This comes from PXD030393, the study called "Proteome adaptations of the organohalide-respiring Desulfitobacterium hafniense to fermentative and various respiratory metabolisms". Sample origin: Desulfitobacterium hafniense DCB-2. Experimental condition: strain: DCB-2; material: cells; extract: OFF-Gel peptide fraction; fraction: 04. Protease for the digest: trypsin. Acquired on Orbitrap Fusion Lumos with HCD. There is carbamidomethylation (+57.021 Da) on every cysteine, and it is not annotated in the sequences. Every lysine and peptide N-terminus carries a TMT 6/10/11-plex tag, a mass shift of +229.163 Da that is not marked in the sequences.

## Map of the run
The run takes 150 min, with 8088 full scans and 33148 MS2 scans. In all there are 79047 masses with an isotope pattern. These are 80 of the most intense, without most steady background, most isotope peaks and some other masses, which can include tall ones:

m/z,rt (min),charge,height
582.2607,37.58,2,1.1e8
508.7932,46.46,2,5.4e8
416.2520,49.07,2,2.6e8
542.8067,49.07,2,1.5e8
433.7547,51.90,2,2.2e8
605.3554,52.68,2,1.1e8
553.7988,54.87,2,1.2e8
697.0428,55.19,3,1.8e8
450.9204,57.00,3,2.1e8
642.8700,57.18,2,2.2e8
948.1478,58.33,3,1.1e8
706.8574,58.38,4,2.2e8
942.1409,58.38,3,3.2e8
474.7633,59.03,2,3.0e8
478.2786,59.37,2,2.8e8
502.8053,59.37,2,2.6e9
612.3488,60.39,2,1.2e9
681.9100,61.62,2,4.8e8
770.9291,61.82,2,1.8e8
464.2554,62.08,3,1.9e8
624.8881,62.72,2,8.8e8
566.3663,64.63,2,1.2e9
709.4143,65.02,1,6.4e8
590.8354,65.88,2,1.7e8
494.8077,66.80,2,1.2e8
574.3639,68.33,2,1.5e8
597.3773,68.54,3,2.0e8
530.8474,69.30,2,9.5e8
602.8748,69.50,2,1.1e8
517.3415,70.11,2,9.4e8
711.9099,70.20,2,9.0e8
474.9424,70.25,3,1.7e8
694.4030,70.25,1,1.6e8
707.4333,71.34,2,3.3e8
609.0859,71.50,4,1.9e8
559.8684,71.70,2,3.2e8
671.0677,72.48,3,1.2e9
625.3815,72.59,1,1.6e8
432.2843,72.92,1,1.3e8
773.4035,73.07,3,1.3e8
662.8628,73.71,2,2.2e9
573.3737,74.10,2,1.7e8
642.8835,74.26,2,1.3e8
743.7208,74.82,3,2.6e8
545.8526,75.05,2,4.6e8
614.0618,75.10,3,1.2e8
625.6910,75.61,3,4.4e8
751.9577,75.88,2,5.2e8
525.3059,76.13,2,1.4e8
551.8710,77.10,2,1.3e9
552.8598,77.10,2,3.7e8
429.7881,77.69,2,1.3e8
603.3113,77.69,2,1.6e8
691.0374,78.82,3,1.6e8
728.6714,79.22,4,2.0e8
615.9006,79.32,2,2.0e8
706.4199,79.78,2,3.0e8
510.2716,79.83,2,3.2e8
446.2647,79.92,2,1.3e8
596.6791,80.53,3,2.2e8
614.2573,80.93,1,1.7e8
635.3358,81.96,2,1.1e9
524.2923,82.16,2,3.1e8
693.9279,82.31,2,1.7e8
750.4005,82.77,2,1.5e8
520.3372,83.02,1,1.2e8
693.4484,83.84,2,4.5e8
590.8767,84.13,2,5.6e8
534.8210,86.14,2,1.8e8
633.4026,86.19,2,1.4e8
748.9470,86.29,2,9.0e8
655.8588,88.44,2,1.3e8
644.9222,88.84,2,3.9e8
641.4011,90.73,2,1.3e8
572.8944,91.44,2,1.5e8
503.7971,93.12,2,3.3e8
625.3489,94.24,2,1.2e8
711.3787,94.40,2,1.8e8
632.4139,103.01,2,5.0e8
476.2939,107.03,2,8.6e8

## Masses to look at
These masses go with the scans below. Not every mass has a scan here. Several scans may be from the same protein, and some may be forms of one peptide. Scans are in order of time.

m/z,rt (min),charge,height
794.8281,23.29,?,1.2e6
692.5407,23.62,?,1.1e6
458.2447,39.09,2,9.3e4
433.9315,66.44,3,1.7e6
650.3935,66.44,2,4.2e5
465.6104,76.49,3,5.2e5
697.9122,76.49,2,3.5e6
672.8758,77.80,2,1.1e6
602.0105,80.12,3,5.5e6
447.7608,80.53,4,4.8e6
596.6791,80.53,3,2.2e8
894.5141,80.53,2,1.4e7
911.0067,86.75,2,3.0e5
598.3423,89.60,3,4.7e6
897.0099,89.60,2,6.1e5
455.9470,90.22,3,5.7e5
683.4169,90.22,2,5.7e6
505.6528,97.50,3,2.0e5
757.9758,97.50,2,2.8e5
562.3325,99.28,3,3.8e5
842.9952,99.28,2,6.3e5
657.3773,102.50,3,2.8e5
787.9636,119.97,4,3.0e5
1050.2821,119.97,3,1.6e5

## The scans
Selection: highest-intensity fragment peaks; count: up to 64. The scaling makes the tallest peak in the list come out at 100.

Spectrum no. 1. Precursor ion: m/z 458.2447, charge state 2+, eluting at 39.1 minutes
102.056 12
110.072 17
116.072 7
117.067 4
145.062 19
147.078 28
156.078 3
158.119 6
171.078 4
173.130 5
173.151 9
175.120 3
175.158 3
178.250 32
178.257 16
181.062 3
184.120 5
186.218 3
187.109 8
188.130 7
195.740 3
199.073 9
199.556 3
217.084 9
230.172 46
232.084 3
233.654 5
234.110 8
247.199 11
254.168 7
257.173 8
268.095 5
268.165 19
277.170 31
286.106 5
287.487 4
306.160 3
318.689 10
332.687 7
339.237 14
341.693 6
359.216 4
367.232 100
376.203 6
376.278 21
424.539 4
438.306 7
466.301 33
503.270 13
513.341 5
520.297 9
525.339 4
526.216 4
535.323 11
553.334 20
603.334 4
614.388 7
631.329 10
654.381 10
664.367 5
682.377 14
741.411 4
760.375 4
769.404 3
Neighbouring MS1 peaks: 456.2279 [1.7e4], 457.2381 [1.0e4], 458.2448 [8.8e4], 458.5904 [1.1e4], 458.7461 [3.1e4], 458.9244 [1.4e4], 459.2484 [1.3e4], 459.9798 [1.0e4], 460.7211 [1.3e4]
Sequence: HVSESGA, good
Fragment ions:
102.056 12 immonium E
110.072 17 immonium H
116.072 7 ?
117.067 4 ?
145.062 19 ?
147.078 28 y2
156.078 3 ?
158.119 6 ?
171.078 4 ?
173.130 5 ?
173.151 9 ?
175.120 3 ?
175.158 3 ?
178.250 32 ?
178.257 16 ?
181.062 3 ?
184.120 5 ?
186.218 3 ?
187.109 8 ?
188.130 7 ?
195.740 3 ?
199.073 9 ?
199.556 3 ?
217.084 9 ?
230.172 46 whole tag
232.084 3 ?
233.654 5 ?
234.110 8 y3
247.199 11 ?
254.168 7 ?
257.173 8 ?
268.095 5 ?
268.165 19 ?
277.170 31 ?
286.106 5 ?
287.487 4 ?
306.160 3 ?
318.689 10 ?
332.687 7 b4-H2O++
339.237 14 a1
341.693 6 b4++
359.216 4 ?
367.232 100 b1
376.203 6 b5-H2O++
376.278 21 ?
424.539 4 ?
438.306 7 a2
466.301 33 b2
503.270 13 ?
513.341 5 ?
520.297 9 ?
525.339 4 a3
526.216 4 ?
535.323 11 b3-H2O
553.334 20 b3
603.334 4 ?
614.388 7 ?
631.329 10 ?
654.381 10 a4
664.367 5 b4-H2O
682.377 14 b4
741.411 4 a5
760.375 4 ?
769.404 3 b5

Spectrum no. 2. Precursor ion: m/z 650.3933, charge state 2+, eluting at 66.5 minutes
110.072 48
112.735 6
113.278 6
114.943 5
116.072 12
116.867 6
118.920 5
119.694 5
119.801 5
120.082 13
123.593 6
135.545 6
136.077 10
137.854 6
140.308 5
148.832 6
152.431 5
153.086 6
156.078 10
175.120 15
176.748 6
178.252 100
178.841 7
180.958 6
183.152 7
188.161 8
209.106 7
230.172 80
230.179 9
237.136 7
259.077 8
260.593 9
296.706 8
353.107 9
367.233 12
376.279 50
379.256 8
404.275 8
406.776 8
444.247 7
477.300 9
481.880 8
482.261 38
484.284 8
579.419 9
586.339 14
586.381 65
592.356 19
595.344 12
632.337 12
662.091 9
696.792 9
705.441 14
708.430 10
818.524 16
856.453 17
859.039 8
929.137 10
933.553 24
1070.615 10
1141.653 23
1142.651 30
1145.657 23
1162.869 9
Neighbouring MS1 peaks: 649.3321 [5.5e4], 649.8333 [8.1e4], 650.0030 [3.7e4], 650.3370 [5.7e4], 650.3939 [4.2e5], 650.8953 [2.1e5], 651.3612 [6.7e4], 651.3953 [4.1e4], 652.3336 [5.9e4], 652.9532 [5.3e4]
Sequence: HDLLSEK, good
Fragment ions:
110.072 48 immonium H
112.735 6 ?
113.278 6 ?
114.943 5 ?
116.072 12 ?
116.867 6 ?
118.920 5 ?
119.694 5 ?
119.801 5 ?
120.082 13 ?
123.593 6 ?
135.545 6 ?
136.077 10 ?
137.854 6 ?
140.308 5 ?
148.832 6 ?
152.431 5 ?
153.086 6 ?
156.078 10 ?
175.120 15 ?
176.748 6 ?
178.252 100 ?
178.841 7 ?
180.958 6 ?
183.152 7 ?
188.161 8 ?
209.106 7 ?
230.172 80 whole tag
230.179 9 ?
237.136 7 ?
259.077 8 ?
260.593 9 ?
296.706 8 ?
353.107 9 ?
367.233 12 b1
376.279 50 y1
379.256 8 ?
404.275 8 ?
406.776 8 ?
444.247 7 ?
477.300 9 ?
481.880 8 ?
482.261 38 b2
484.284 8 ?
579.419 9 ?
586.339 14 ?
586.381 65 ?
592.356 19 y3
595.344 12 b3
632.337 12 ?
662.091 9 ?
696.792 9 ?
705.441 14 y4
708.430 10 b4
818.524 16 y5
856.453 17 ?
859.039 8 ?
929.137 10 ?
933.553 24 y6
1070.615 10 ?
1141.653 23 ?
1142.651 30 ?
1145.657 23 ?
1162.869 9 ?

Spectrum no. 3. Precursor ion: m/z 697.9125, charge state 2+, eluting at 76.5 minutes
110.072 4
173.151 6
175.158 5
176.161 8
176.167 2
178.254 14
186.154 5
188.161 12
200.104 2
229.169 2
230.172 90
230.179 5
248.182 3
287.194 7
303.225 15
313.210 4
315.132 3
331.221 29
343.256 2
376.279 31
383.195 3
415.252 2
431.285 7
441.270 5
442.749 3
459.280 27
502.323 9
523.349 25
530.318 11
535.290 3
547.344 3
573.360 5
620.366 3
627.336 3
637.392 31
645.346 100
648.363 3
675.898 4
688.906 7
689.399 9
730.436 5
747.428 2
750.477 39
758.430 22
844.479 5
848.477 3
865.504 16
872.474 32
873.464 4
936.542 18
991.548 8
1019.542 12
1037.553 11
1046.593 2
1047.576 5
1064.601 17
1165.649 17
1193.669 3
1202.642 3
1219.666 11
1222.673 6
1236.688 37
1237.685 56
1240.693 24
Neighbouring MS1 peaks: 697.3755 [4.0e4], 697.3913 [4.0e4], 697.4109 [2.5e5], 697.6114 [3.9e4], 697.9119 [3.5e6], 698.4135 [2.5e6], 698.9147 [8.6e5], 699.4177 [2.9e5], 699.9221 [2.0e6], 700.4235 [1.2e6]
Sequence: TQADINFK, firm
Fragment ions:
110.072 4 ?
173.151 6 ?
175.158 5 ?
176.161 8 ?
176.167 2 ?
178.254 14 ?
186.154 5 ?
188.161 12 ?
200.104 2 QA internal
229.169 2 ?
230.172 90 whole tag
230.179 5 ?
248.182 3 ?
287.194 7 ?
303.225 15 a1
313.210 4 ?
315.132 3 QAD internal
331.221 29 b1
343.256 2 ?
376.279 31 y1
383.195 3 ?
415.252 2 ?
431.285 7 a2
441.270 5 b2-H2O
442.749 3 ?
459.280 27 b2
502.323 9 a3
523.349 25 y2
530.318 11 b3
535.290 3 ?
547.344 3 ?
573.360 5 ?
620.366 3 y3-NH3
627.336 3 b4-H2O
637.392 31 y3
645.346 100 b4
648.363 3 ?
675.898 4 ?
688.906 7 p-H2O++
689.399 9 p-NH3++
730.436 5 a5
747.428 2 ?
750.477 39 y4
758.430 22 b5
844.479 5 a6
848.477 3 y5-NH3
865.504 16 y5
872.474 32 b6
873.464 4 ?
936.542 18 y6
991.548 8 a7
1019.542 12 b7
1037.553 11 ?
1046.593 2 y7-H2O
1047.576 5 y7-NH3
1064.601 17 y7
1165.649 17 ?
1193.669 3 ?
1202.642 3 ?
1219.666 11 ?
1222.673 6 ?
1236.688 37 ?
1237.685 56 ?
1240.693 24 ?

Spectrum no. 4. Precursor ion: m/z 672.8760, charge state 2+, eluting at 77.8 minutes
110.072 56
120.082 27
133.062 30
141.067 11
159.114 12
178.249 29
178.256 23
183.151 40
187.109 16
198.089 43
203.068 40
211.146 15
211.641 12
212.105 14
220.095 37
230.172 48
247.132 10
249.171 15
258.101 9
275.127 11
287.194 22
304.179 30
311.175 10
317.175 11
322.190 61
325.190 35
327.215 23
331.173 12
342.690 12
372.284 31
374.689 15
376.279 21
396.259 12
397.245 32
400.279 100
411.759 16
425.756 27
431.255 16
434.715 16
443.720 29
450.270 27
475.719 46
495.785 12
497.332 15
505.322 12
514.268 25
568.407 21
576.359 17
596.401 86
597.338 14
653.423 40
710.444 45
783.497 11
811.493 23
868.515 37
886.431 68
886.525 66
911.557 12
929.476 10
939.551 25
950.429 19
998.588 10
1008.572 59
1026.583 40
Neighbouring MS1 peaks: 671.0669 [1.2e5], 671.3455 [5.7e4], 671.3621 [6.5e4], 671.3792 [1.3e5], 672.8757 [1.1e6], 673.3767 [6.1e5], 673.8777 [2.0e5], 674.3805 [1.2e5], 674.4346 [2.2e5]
Sequence: GLPVGGTGASVSN, firm
Fragment ions:
110.072 56 ?
120.082 27 ?
133.062 30 y1
141.067 11 ?
159.114 12 ?
178.249 29 ?
178.256 23 ?
183.151 40 ?
187.109 16 ?
198.089 43 ?
203.068 40 y2-NH3
211.146 15 ?
211.641 12 ?
212.105 14 ?
220.095 37 y2
230.172 48 whole tag
247.132 10 ?
249.171 15 ?
258.101 9 ?
275.127 11 ?
287.194 22 b1
304.179 30 ?
311.175 10 PVGG internal
317.175 11 ?
322.190 61 ?
325.190 35 ?
327.215 23 ?
331.173 12 ?
342.690 12 ?
372.284 31 a2
374.689 15 ?
376.279 21 ?
396.259 12 ?
397.245 32 ?
400.279 100 b2
411.759 16 ?
425.756 27 ?
431.255 16 ?
434.715 16 ?
443.720 29 ?
450.270 27 ?
475.719 46 ?
495.785 12 ?
497.332 15 b3
505.322 12 ?
514.268 25 ?
568.407 21 a4
576.359 17 ?
596.401 86 b4
597.338 14 ?
653.423 40 b5
710.444 45 b6
783.497 11 a7
811.493 23 b7
868.515 37 b8
886.431 68 ?
886.525 66 ?
911.557 12 a9
929.476 10 ?
939.551 25 b9
950.429 19 ?
998.588 10 a10
1008.572 59 b10-H2O
1026.583 40 b10

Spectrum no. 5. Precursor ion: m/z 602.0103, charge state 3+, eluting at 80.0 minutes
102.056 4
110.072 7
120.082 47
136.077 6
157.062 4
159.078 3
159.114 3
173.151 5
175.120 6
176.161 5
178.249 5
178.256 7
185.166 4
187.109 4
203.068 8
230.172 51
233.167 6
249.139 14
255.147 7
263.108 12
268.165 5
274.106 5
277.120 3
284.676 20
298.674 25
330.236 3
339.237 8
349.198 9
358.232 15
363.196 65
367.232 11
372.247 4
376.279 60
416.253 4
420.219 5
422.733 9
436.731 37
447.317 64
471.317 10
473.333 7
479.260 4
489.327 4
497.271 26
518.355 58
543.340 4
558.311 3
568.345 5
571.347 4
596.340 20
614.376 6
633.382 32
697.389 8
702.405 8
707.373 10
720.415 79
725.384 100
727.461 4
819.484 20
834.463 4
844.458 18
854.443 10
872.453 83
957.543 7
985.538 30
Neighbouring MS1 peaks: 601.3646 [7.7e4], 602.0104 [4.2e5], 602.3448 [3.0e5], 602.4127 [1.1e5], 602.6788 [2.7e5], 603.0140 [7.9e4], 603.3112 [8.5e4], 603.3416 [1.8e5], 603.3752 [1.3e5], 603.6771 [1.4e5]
Sequence: H[+15.9949]NVEFLVSDAAK, tentative
Fragment ions:
102.056 4 immonium E
110.072 7 immonium H
120.082 47 immonium F
136.077 6 ?
157.062 4 ?
159.078 3 ?
159.114 3 VS-CO internal
173.151 5 ?
175.120 6 ?
176.161 5 ?
178.249 5 ?
178.256 7 ?
185.166 4 ?
187.109 4 VS internal
203.068 8 SD internal
230.172 51 whole tag
233.167 6 ?
249.139 14 b2++
255.147 7 ?
263.108 12 ?
268.165 5 ?
274.106 5 SDA internal
277.120 3 EF internal
284.676 20 ?
298.674 25 b3++
330.236 3 ?
339.237 8 ?
349.198 9 ?
358.232 15 ?
363.196 65 b4++
367.232 11 ?
372.247 4 ?
376.279 60 y1
416.253 4 ?
420.219 5 ?
422.733 9 ?
436.731 37 b5++
447.317 64 y2
471.317 10 ?
473.333 7 ?
479.260 4 b2-H2O
489.327 4 ?
497.271 26 b2
518.355 58 y3
543.340 4 ?
558.311 3 ?
568.345 5 a3
571.347 4 ?
596.340 20 b3
614.376 6 ?
633.382 32 y4
697.389 8 a4
702.405 8 y5-H2O
707.373 10 b4-H2O
720.415 79 y5
725.384 100 b4
727.461 4 ?
819.484 20 y6
834.463 4 ?
844.458 18 a5
854.443 10 b5-H2O
872.453 83 b5
957.543 7 a6
985.538 30 b6

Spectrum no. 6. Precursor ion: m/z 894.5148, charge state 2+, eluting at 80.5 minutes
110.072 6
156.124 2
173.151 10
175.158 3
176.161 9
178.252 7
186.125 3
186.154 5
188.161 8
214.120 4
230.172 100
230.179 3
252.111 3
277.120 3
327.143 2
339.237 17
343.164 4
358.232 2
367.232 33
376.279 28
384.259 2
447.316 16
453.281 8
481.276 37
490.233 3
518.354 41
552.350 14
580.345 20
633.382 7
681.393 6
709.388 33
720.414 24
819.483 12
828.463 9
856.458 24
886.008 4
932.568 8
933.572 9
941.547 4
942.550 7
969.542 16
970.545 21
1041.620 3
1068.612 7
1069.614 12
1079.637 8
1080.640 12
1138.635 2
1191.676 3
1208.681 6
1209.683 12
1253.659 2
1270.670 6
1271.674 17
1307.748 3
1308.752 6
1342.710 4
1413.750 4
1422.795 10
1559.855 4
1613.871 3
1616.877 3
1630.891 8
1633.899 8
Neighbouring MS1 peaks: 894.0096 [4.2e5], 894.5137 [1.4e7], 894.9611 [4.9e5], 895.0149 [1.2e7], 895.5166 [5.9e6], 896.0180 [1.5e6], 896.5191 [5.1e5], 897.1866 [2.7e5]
Sequence: HNVEFLVSDAAK, firm
Fragment ions:
110.072 6 immonium H
156.124 2 ?
173.151 10 ?
175.158 3 ?
176.161 9 ?
178.252 7 ?
186.125 3 NV-CO internal
186.154 5 ?
188.161 8 ?
214.120 4 NV internal
230.172 100 whole tag
230.179 3 ?
252.111 3 ?
277.120 3 EF internal
327.143 2 ?
339.237 17 a1
343.164 4 NVE internal
358.232 2 ?
367.232 33 b1
376.279 28 y1
384.259 2 ?
447.316 16 y2
453.281 8 a2
481.276 37 b2
490.233 3 NVEF internal
518.354 41 y3
552.350 14 a3
580.345 20 b3
633.382 7 y4
681.393 6 a4
709.388 33 b4
720.414 24 y5
819.483 12 y6
828.463 9 a5
856.458 24 b5
886.008 4 p-NH3++
932.568 8 y7
933.572 9 y7 13C
941.547 4 a6
942.550 7 ?
969.542 16 b6
970.545 21 ?
1041.620 3 ?
1068.612 7 b7
1069.614 12 ?
1079.637 8 y8
1080.640 12 ?
1138.635 2 ?
1191.676 3 ?
1208.681 6 y9
1209.683 12 ?
1253.659 2 ?
1270.670 6 b9
1271.674 17 ?
1307.748 3 y10
1308.752 6 ?
1342.710 4 ?
1413.750 4 ?
1422.795 10 ?
1559.855 4 ?
1613.871 3 ?
1616.877 3 ?
1630.891 8 ?
1633.899 8 ?

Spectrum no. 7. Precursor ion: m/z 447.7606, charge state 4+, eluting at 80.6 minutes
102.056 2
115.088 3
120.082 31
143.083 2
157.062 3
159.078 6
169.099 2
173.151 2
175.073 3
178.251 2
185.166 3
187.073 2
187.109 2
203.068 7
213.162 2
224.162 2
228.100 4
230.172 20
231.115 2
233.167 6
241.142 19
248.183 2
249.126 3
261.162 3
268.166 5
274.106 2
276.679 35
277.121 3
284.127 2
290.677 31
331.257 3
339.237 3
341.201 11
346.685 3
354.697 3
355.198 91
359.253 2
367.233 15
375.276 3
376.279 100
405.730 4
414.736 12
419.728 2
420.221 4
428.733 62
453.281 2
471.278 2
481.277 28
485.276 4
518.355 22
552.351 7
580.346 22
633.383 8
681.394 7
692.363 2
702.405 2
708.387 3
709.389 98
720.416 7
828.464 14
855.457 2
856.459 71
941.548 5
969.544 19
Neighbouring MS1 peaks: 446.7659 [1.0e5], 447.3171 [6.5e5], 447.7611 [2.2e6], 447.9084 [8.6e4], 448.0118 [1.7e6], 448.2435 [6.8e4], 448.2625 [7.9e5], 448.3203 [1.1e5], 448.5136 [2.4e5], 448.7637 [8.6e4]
Same neutral mass as scan 6, at another charge and at about the same time. Shared peaks include that scan's b3, b4, b5, b6, y1, y3, y4 and y5.
Sequence: HNVEFLVSDAAK, firm
Fragment ions:
102.056 2 immonium E
115.088 3 AA-CO internal
120.082 31 immonium F
143.083 2 AA internal
157.062 3 ?
159.078 6 DA-CO internal
169.099 2 VS-H2O internal
173.151 2 ?
175.073 3 SD-CO internal
178.251 2 ?
185.166 3 LV-CO internal
187.073 2 DA internal
187.109 2 VS internal
203.068 7 SD internal
213.162 2 LV internal
224.162 2 y2++
228.100 4 ?
230.172 20 whole tag
231.115 2 ?
233.167 6 FL-CO internal
241.142 19 b2++
248.183 2 ?
249.126 3 EF-CO internal
261.162 3 FL internal
268.166 5 ?
274.106 2 SDA internal
276.679 35 ?
277.121 3 EF internal
284.127 2 ?
290.677 31 b3++
331.257 3 ?
339.237 3 a1
341.201 11 ?
346.685 3 b4-NH3++
354.697 3 ?
355.198 91 b4++
359.253 2 y1-NH3
367.233 15 b1
375.276 3 ?
376.279 100 y1
405.730 4 ?
414.736 12 ?
419.728 2 b5-H2O++
420.221 4 b5-NH3++
428.733 62 b5++
453.281 2 a2
471.278 2 ?
481.277 28 b2
485.276 4 b6++
518.355 22 y3
552.351 7 a3
580.346 22 b3
633.383 8 y4
681.394 7 a4
692.363 2 b4-NH3
702.405 2 y5-H2O
708.387 3 ?
709.389 98 b4
720.416 7 y5
828.464 14 a5
855.457 2 ?
856.459 71 b5
941.548 5 a6
969.544 19 b6

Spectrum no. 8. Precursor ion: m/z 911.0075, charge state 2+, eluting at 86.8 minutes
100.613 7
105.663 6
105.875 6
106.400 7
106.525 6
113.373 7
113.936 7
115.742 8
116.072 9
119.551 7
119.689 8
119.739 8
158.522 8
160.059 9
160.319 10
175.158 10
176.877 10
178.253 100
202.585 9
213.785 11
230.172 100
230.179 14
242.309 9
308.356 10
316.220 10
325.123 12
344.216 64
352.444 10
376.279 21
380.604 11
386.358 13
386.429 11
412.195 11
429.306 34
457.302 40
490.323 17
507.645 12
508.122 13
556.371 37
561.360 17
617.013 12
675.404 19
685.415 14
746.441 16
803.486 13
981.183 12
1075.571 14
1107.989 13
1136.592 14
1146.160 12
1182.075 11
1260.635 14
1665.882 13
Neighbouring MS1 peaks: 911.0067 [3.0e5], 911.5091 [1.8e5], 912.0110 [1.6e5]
Sequence: NIVETW[+31.9898]AANANK, good
Fragment ions:
100.613 7 ?
105.663 6 ?
105.875 6 ?
106.400 7 ?
106.525 6 ?
113.373 7 ?
113.936 7 ?
115.742 8 ?
116.072 9 ?
119.551 7 ?
119.689 8 ?
119.739 8 ?
158.522 8 ?
160.059 9 ?
160.319 10 ?
175.158 10 ?
176.877 10 ?
178.253 100 ?
202.585 9 ?
213.785 11 ?
230.172 100 whole tag
230.179 14 ?
242.309 9 ?
308.356 10 ?
316.220 10 a1
325.123 12 ?
344.216 64 b1
352.444 10 ?
376.279 21 y1
380.604 11 ?
386.358 13 ?
386.429 11 ?
412.195 11 ?
429.306 34 a2
457.302 40 b2
490.323 17 y2
507.645 12 ?
508.122 13 ?
556.371 37 b3
561.360 17 y3
617.013 12 ?
675.404 19 y4
685.415 14 b4
746.441 16 y5
803.486 13 ?
981.183 12 ?
1075.571 14 b7
1107.989 13 ?
1136.592 14 y8
1146.160 12 ?
1182.075 11 ?
1260.635 14 ?
1665.882 13 ?

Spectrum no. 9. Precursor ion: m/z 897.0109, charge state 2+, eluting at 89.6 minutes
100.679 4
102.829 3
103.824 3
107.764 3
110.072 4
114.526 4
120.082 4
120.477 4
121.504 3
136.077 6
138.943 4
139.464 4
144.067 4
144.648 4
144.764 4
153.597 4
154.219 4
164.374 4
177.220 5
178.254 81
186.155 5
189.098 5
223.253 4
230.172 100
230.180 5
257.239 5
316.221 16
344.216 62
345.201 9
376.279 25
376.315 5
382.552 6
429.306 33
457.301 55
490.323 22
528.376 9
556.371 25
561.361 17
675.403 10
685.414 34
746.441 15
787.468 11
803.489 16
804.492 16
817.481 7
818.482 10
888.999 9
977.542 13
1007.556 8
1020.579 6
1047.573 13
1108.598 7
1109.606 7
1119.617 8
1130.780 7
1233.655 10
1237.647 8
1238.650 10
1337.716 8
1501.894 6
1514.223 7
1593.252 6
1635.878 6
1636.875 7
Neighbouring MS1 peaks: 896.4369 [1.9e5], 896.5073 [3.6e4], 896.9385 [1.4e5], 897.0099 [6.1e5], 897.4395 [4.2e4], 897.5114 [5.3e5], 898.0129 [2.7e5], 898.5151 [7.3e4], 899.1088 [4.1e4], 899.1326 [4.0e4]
Relative to scan 8, this peptide measures about 27.99 Da lighter. The peaks in common include that scan's b2, b3, b4, y1, y2, y3, y4 and y5. Shifted by that mass: that scan's b7 to 1047.573, y8 to 1108.598.
Sequence: NIVETW[+3.9949]AANANK, good
Fragment ions:
100.679 4 ?
102.829 3 ?
103.824 3 ?
107.764 3 ?
110.072 4 ?
114.526 4 ?
120.082 4 ?
120.477 4 ?
121.504 3 ?
136.077 6 ?
138.943 4 ?
139.464 4 ?
144.067 4 ?
144.648 4 ?
144.764 4 ?
153.597 4 ?
154.219 4 ?
164.374 4 ?
177.220 5 ?
178.254 81 ?
186.155 5 ?
189.098 5 ?
223.253 4 ?
230.172 100 whole tag
230.180 5 ?
257.239 5 ?
316.221 16 a1
344.216 62 b1
345.201 9 ?
376.279 25 y1
376.315 5 ?
382.552 6 ?
429.306 33 a2
457.301 55 b2
490.323 22 y2
528.376 9 a3
556.371 25 b3
561.361 17 y3
675.403 10 y4
685.414 34 b4
746.441 15 y5
787.468 11 ?
803.489 16 ?
804.492 16 ?
817.481 7 y6
818.482 10 ?
888.999 9 ?
977.542 13 ?
1007.556 8 y7
1020.579 6 ?
1047.573 13 b7
1108.598 7 y8
1109.606 7 y8 13C
1119.617 8 ?
1130.780 7 ?
1233.655 10 ?
1237.647 8 y9
1238.650 10 y9 13C
1337.716 8 ?
1501.894 6 ?
1514.223 7 ?
1593.252 6 ?
1635.878 6 ?
1636.875 7 ?

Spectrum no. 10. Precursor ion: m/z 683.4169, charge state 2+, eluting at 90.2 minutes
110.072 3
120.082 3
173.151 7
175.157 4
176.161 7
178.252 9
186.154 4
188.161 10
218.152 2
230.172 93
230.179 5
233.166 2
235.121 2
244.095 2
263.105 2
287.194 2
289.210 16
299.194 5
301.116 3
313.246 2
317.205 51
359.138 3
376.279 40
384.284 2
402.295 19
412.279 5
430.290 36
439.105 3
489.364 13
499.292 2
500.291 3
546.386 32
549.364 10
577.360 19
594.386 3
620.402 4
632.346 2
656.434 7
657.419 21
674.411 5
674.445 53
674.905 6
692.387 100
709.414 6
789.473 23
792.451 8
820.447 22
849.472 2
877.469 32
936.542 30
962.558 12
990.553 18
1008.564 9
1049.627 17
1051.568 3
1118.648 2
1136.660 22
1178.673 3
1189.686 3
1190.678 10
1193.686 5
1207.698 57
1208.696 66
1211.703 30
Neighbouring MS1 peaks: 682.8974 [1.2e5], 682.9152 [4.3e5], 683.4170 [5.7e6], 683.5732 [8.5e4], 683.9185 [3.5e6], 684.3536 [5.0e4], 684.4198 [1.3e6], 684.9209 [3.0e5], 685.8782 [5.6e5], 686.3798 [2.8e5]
Sequence: SLFDQGLK, firm
Fragment ions:
110.072 3 ?
120.082 3 immonium F
173.151 7 ?
175.157 4 ?
176.161 7 ?
178.252 9 ?
186.154 4 ?
188.161 10 ?
218.152 2 ?
230.172 93 whole tag
230.179 5 ?
233.166 2 ?
235.121 2 ?
244.095 2 DQ internal
263.105 2 FD internal
287.194 2 ?
289.210 16 a1
299.194 5 ?
301.116 3 DQG internal
313.246 2 ?
317.205 51 b1
359.138 3 ?
376.279 40 y1
384.284 2 ?
402.295 19 a2
412.279 5 b2-H2O
430.290 36 b2
439.105 3 ?
489.364 13 y2
499.292 2 ?
500.291 3 ?
546.386 32 y3
549.364 10 a3
577.360 19 b3
594.386 3 ?
620.402 4 ?
632.346 2 ?
656.434 7 y4-H2O
657.419 21 y4-NH3
674.411 5 p-H2O++
674.445 53 y4
674.905 6 p-NH3++
692.387 100 b4
709.414 6 ?
789.473 23 y5
792.451 8 a5
820.447 22 b5
849.472 2 a6
877.469 32 b6
936.542 30 y6
962.558 12 a7
990.553 18 b7
1008.564 9 ?
1049.627 17 y7
1051.568 3 ?
1118.648 2 ?
1136.660 22 ?
1178.673 3 ?
1189.686 3 ?
1190.678 10 ?
1193.686 5 ?
1207.698 57 ?
1208.696 66 ?
1211.703 30 ?

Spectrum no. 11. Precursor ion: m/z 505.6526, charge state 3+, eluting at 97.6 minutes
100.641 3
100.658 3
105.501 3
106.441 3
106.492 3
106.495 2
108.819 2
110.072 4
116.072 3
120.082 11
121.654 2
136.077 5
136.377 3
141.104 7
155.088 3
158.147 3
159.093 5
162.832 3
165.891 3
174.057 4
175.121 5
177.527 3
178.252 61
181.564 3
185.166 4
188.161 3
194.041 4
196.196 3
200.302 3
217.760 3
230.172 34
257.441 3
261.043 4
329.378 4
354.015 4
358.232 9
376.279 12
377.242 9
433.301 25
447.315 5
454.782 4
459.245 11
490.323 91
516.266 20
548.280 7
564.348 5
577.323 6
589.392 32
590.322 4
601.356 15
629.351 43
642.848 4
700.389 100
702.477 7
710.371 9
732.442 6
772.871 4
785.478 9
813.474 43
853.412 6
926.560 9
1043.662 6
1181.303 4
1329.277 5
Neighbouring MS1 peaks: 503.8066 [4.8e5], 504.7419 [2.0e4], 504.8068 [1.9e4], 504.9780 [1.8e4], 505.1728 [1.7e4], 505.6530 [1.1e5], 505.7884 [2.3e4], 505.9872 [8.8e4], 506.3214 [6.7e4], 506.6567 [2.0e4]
Sequence: NDGIAILVGGK, firm
Fragment ions:
100.641 3 ?
100.658 3 ?
105.501 3 ?
106.441 3 ?
106.492 3 ?
106.495 2 ?
108.819 2 ?
110.072 4 ?
116.072 3 ?
120.082 11 ?
121.654 2 ?
136.077 5 ?
136.377 3 ?
141.104 7 ?
155.088 3 ?
158.147 3 ?
159.093 5 ?
162.832 3 ?
165.891 3 ?
174.057 4 ?
175.121 5 ?
177.527 3 ?
178.252 61 ?
181.564 3 ?
185.166 4 ?
188.161 3 ?
194.041 4 ?
196.196 3 ?
200.302 3 ?
217.760 3 ?
230.172 34 whole tag
257.441 3 ?
261.043 4 ?
329.378 4 ?
354.015 4 ?
358.232 9 ?
376.279 12 y1
377.242 9 ?
433.301 25 y2
447.315 5 ?
454.782 4 ?
459.245 11 b2
490.323 91 y3
516.266 20 b3
548.280 7 ?
564.348 5 ?
577.323 6 ?
589.392 32 y4
590.322 4 ?
601.356 15 a4
629.351 43 b4
642.848 4 ?
700.389 100 b5
702.477 7 y5
710.371 9 ?
732.442 6 ?
772.871 4 ?
785.478 9 a6
813.474 43 b6
853.412 6 ?
926.560 9 b7
1043.662 6 ?
1181.303 4 ?
1329.277 5 ?

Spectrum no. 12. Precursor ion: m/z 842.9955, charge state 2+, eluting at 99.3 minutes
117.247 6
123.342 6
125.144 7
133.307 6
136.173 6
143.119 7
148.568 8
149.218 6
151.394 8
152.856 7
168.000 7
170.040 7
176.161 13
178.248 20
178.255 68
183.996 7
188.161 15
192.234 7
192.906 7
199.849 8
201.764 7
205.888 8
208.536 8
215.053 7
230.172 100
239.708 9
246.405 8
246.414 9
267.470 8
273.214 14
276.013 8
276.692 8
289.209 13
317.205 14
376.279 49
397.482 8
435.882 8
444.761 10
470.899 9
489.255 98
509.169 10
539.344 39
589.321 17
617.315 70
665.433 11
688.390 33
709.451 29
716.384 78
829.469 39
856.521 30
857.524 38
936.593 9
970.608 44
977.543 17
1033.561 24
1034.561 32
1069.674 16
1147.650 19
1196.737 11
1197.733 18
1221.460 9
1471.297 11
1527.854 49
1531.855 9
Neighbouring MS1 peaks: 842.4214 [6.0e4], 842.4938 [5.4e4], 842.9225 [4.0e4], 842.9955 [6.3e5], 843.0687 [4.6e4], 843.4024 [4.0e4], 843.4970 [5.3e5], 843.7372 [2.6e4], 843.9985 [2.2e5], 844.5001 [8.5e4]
Sequence: SGDQVIFGIYK, firm
Fragment ions:
117.247 6 ?
123.342 6 ?
125.144 7 ?
133.307 6 ?
136.173 6 ?
143.119 7 ?
148.568 8 ?
149.218 6 ?
151.394 8 ?
152.856 7 ?
168.000 7 ?
170.040 7 ?
176.161 13 ?
178.248 20 ?
178.255 68 ?
183.996 7 ?
188.161 15 ?
192.234 7 ?
192.906 7 ?
199.849 8 ?
201.764 7 ?
205.888 8 ?
208.536 8 ?
215.053 7 ?
230.172 100 whole tag
239.708 9 ?
246.405 8 ?
246.414 9 ?
267.470 8 ?
273.214 14 ?
276.013 8 ?
276.692 8 ?
289.209 13 a1
317.205 14 b1
376.279 49 y1
397.482 8 ?
435.882 8 ?
444.761 10 ?
470.899 9 ?
489.255 98 b3
509.169 10 ?
539.344 39 y2
589.321 17 a4
617.315 70 b4
665.433 11 ?
688.390 33 a5
709.451 29 y4
716.384 78 b5
829.469 39 b6
856.521 30 y5
857.524 38 ?
936.593 9 ?
970.608 44 ?
977.543 17 ?
1033.561 24 b8
1034.561 32 ?
1069.674 16 ?
1147.650 19 ?
1196.737 11 y8
1197.733 18 ?
1221.460 9 ?
1471.297 11 ?
1527.854 49 ?
1531.855 9 ?

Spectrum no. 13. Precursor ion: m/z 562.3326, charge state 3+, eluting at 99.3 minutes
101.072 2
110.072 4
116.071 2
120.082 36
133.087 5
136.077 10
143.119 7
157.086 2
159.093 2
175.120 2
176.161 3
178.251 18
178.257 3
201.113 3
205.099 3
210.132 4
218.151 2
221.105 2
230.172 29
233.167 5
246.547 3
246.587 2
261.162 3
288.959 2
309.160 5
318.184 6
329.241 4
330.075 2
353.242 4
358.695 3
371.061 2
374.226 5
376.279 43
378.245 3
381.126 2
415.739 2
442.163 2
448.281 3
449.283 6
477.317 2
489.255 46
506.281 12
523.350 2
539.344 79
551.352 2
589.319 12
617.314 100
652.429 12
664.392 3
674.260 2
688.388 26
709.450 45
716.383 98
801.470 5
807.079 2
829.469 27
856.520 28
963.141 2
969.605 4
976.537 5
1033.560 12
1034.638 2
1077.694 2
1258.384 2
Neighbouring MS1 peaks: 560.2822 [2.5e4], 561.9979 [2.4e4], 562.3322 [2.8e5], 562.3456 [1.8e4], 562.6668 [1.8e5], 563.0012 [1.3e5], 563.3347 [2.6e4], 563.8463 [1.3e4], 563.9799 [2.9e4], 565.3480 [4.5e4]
Same neutral mass as scan 12, at another charge and at about the same time. Shared peaks include scan 12's b4, b5, b6, b8, y1, y2, y4 and y5.
Sequence: SGDQVIFGIYK, firm
Fragment ions:
101.072 2 immonium Q
110.072 4 ?
116.071 2 ?
120.082 36 immonium F
133.087 5 ?
136.077 10 immonium Y
143.119 7 ?
157.086 2 ?
159.093 2 ?
175.120 2 ?
176.161 3 ?
178.251 18 ?
178.257 3 ?
201.113 3 ?
205.099 3 FG internal
210.132 4 ?
218.151 2 ?
221.105 2 ?
230.172 29 whole tag
233.167 5 IF-CO internal
246.547 3 ?
246.587 2 ?
261.162 3 IF internal
288.959 2 ?
309.160 5 ?
318.184 6 IFG internal
329.241 4 ?
330.075 2 ?
353.242 4 ?
358.695 3 ?
371.061 2 ?
374.226 5 b2
376.279 43 y1
378.245 3 ?
381.126 2 ?
415.739 2 ?
442.163 2 ?
448.281 3 ?
449.283 6 ?
477.317 2 ?
489.255 46 b3
506.281 12 ?
523.350 2 ?
539.344 79 y2
551.352 2 ?
589.319 12 a4
617.314 100 b4
652.429 12 y3
664.392 3 ?
674.260 2 ?
688.388 26 a5
709.450 45 y4
716.383 98 b5
801.470 5 a6
807.079 2 ?
829.469 27 b6
856.520 28 y5
963.141 2 ?
969.605 4 y6
976.537 5 b7
1033.560 12 b8
1034.638 2 ?
1077.694 2 ?
1258.384 2 ?

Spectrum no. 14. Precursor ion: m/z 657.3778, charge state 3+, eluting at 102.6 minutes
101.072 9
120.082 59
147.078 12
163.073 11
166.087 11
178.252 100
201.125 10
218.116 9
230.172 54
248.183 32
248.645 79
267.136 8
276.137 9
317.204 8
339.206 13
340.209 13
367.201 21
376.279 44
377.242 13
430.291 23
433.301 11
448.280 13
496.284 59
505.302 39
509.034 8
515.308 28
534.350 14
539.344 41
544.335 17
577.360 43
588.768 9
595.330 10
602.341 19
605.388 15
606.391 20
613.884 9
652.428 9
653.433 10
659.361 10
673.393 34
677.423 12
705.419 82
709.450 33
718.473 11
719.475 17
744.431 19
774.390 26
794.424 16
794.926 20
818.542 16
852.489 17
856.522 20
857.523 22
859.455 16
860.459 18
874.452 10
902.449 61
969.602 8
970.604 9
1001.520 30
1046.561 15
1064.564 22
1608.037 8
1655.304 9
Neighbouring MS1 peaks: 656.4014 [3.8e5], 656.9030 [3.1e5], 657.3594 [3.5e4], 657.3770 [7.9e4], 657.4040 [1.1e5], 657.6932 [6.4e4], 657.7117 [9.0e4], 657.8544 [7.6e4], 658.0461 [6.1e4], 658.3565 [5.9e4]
Against scan 12, this peptide measures about 285.14 Da heavier. Recurring here: scan 12's y1, y2, y4 and y5. Moved by the same mass: scan 12's b1 to 602.341 (b4 here), b3 to 774.390 (b6 here), b4 to 902.449 (b7 here), b5 to 1001.520 (b8 here).
Sequence: GEVSGDQVIFGIYK, firm
Fragment ions:
101.072 9 immonium Q
120.082 59 immonium F
147.078 12 ?
163.073 11 ?
166.087 11 ?
178.252 100 ?
201.125 10 ?
218.116 9 ?
230.172 54 whole tag
248.183 32 ?
248.645 79 ?
267.136 8 ?
276.137 9 ?
317.204 8 ?
339.206 13 ?
340.209 13 ?
367.201 21 ?
376.279 44 y1
377.242 13 ?
430.291 23 ?
433.301 11 ?
448.280 13 ?
496.284 59 ?
505.302 39 ?
509.034 8 ?
515.308 28 b3
534.350 14 ?
539.344 41 y2
544.335 17 ?
577.360 43 ?
588.768 9 ?
595.330 10 ?
602.341 19 b4
605.388 15 ?
606.391 20 ?
613.884 9 ?
652.428 9 y3
653.433 10 ?
659.361 10 b5
673.393 34 ?
677.423 12 ?
705.419 82 ?
709.450 33 y4
718.473 11 ?
719.475 17 ?
744.431 19 ?
774.390 26 b6
794.424 16 ?
794.926 20 ?
818.542 16 ?
852.489 17 ?
856.522 20 y5
857.523 22 ?
859.455 16 ?
860.459 18 ?
874.452 10 a7
902.449 61 b7
969.602 8 y6
970.604 9 y6 13C
1001.520 30 b8
1046.561 15 ?
1064.564 22 ?
1608.037 8 ?
1655.304 9 ?

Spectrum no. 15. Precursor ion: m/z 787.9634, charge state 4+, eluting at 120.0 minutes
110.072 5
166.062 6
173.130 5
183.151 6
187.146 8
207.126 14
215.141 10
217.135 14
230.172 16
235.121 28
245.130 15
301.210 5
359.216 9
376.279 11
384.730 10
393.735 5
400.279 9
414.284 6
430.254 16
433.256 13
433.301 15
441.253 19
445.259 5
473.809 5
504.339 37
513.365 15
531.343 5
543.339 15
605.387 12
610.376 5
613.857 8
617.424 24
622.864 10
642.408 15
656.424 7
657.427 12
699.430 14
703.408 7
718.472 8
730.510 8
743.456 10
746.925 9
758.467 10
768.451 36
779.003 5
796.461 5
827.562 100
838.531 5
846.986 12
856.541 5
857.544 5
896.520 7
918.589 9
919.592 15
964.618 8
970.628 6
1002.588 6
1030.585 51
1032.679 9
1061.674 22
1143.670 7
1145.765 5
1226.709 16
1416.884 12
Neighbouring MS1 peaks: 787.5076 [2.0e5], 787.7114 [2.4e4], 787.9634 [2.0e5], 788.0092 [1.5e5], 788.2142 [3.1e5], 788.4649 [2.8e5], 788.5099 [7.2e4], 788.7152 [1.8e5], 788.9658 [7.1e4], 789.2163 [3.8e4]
Sequence: AVIEGSPFITLVTVSADGTPHPIIAGK, firm
Fragment ions:
110.072 5 immonium H
166.062 6 ?
173.130 5 ?
183.151 6 ?
187.146 8 IT-CO internal
207.126 14 PH-CO internal
215.141 10 IT internal
217.135 14 PF-CO internal
230.172 16 whole tag
235.121 28 PH internal
245.130 15 PF internal
301.210 5 b1
359.216 9 ?
376.279 11 y1
384.730 10 ?
393.735 5 ?
400.279 9 b2
414.284 6 y6++
430.254 16 ?
433.256 13 ?
433.301 15 y2
441.253 19 ?
445.259 5 PHPI internal
473.809 5 ?
504.339 37 y3
513.365 15 b3
531.343 5 y8++
543.339 15 ?
605.387 12 ?
610.376 5 y10++
613.857 8 ?
617.424 24 y4
622.864 10 ?
642.408 15 b4
656.424 7 ?
657.427 12 ?
699.430 14 b5
703.408 7 y12++
718.472 8 ?
730.510 8 y5
743.456 10 ?
746.925 9 y13++
758.467 10 ?
768.451 36 b6-H2O
779.003 5 ?
796.461 5 y14++
827.562 100 y6
838.531 5 ?
846.986 12 y15++
856.541 5 ?
857.544 5 ?
896.520 7 y16++
918.589 9 ?
919.592 15 ?
964.618 8 y7
970.628 6 ?
1002.588 6 a8
1030.585 51 b8
1032.679 9 ?
1061.674 22 y8
1143.670 7 b9
1145.765 5 ?
1226.709 16 b10-H2O
1416.884 12 ?
Another precursor seems to contribute: EALLSLLTGAK/2 at m/z 787.51, with b2 430.254, b3 543.339, y4 605.387, b4 656.424, y5 718.472, b5 743.456, b6 856.541, y7 918.589

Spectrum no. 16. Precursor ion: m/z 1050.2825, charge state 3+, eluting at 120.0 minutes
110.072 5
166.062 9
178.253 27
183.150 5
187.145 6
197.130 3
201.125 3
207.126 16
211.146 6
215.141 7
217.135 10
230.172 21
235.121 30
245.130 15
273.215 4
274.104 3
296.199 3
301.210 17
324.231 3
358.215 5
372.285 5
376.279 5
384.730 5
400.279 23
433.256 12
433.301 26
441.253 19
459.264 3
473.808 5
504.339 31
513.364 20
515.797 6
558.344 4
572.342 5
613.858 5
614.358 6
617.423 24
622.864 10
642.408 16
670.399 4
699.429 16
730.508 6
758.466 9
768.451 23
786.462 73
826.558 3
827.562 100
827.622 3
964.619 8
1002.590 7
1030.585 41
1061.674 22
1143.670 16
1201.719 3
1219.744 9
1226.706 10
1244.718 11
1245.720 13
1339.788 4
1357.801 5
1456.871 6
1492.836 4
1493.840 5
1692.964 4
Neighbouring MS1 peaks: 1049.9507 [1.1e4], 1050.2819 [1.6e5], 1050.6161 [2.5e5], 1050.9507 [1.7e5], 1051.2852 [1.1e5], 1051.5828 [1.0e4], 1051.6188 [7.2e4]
The same neutral mass as scan 15, at another charge and at about the same time. Recurring here: scan 15's y1, y2, y3, y4, y5, y6, y7 and y8.
Sequence: AVIEGSPFITLVTVSADGTPHPIIAGK, firm
Fragment ions:
110.072 5 immonium H
166.062 9 ?
178.253 27 ?
183.150 5 PI-CO internal
187.145 6 IT-CO internal
197.130 3 IT-H2O internal
201.125 3 VT internal
207.126 16 PH-CO internal
211.146 6 PI internal
215.141 7 IT internal
217.135 10 PF-CO internal
230.172 21 whole tag
235.121 30 PH internal
245.130 15 PF internal
273.215 4 a1
274.104 3 EGS internal
296.199 3 ?
301.210 17 b1
324.231 3 PII internal
358.215 5 PFI internal
372.285 5 a2
376.279 5 y1
384.730 5 ?
400.279 23 b2
433.256 12 ?
433.301 26 y2
441.253 19 ?
459.264 3 PFIT internal
473.808 5 ?
504.339 31 y3
513.364 20 b3
515.797 6 ?
558.344 4 PHPII internal
572.342 5 ?
613.858 5 ?
614.358 6 ?
617.423 24 y4
622.864 10 ?
642.408 16 b4
670.399 4 ?
699.429 16 b5
730.508 6 y5
758.466 9 a6
768.451 23 b6-H2O
786.462 73 b6
826.558 3 ?
827.562 100 y6
827.622 3 ?
964.619 8 y7
1002.590 7 a8
1030.585 41 b8
1061.674 22 y8
1143.670 16 b9
1201.719 3 ?
1219.744 9 y10
1226.706 10 b10-H2O
1244.718 11 b10
1245.720 13 b10 13C
1339.788 4 b11-H2O
1357.801 5 b11
1456.871 6 b12
1492.836 4 y13
1493.840 5 y13 13C
1692.964 4 y15

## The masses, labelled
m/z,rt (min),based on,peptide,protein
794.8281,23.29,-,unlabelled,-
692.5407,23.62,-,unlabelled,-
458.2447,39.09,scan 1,HVSESGA,"Sulfite reductase, dissimilatory-type beta subunit (B8G0Q2)"
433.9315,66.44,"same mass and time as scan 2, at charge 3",HDLLSEK,ilvA
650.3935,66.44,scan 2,HDLLSEK,ilvA
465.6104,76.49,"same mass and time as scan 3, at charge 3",TQADINFK,Outer membrane efflux protein (B8FWI3)
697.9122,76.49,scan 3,TQADINFK,Outer membrane efflux protein (B8FWI3)
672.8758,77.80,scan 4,GLPVGGTGASVSN,"Sulfite reductase, dissimilatory-type beta subunit (B8G0Q2)"
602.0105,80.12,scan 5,H[+15.9949]NVEFLVSDAAK (uncertain),"Sulfite reductase, dissimilatory-type beta subunit (B8G0Q2), if the peptide is right"
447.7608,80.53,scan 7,HNVEFLVSDAAK,"Sulfite reductase, dissimilatory-type beta subunit (B8G0Q2)"
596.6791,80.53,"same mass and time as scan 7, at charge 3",HNVEFLVSDAAK,"Sulfite reductase, dissimilatory-type beta subunit (B8G0Q2)"
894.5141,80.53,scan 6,HNVEFLVSDAAK,"Sulfite reductase, dissimilatory-type beta subunit (B8G0Q2)"
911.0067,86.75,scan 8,NIVETW[+31.9898]AANANK,"Sulfite reductase, dissimilatory-type beta subunit (B8G0Q2)"
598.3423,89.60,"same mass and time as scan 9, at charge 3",NIVETW[+3.9949]AANANK,"Sulfite reductase, dissimilatory-type beta subunit (B8G0Q2)"
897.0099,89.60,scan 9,NIVETW[+3.9949]AANANK,"Sulfite reductase, dissimilatory-type beta subunit (B8G0Q2)"
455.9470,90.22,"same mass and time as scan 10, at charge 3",SLFDQGLK,ilvA
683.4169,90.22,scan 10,SLFDQGLK,ilvA
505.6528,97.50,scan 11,NDGIAILVGGK,"Sulfite reductase, dissimilatory-type beta subunit (B8G0Q2)"
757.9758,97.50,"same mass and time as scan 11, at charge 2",NDGIAILVGGK,"Sulfite reductase, dissimilatory-type beta subunit (B8G0Q2)"
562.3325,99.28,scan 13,SGDQVIFGIYK,Pyridoxamine 5'-phosphate oxidase-related FMN-binding (B8FXX7)
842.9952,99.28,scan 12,SGDQVIFGIYK,Pyridoxamine 5'-phosphate oxidase-related FMN-binding (B8FXX7)
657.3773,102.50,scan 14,GEVSGDQVIFGIYK,Pyridoxamine 5'-phosphate oxidase-related FMN-binding (B8FXX7)
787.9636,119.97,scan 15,AVIEGSPFITLVTVSADGTPHPIIAGK,Pyridoxamine 5'-phosphate oxidase-related FMN-binding (B8FXX7)
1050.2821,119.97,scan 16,AVIEGSPFITLVTVSADGTPHPIIAGK,Pyridoxamine 5'-phosphate oxidase-related FMN-binding (B8FXX7)

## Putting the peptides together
- Scans 1, 4, 6, 7, 8, 9 and 11: 5 peptides of Sulfite reductase, dissimilatory-type beta subunit (Dhaf_0253, B8G0Q2). These scans cover residues 39-45, 84-95, 107-119, 250-260 and 294-305 of its 352 residues. Scan 5 may belong here too.
- Scans 2 and 10: 2 peptides of L-threonine dehydratase (ilvA, B8FYH6). These scans cover residues 28-34 and 324-331 of its 415 residues.
- Scans 12, 13, 14, 15 and 16: 3 peptides of Pyridoxamine 5'-phosphate oxidase-related FMN-binding (Dhaf_0013, B8FXX7). These scans cover residues 9-49 of its 101 residues.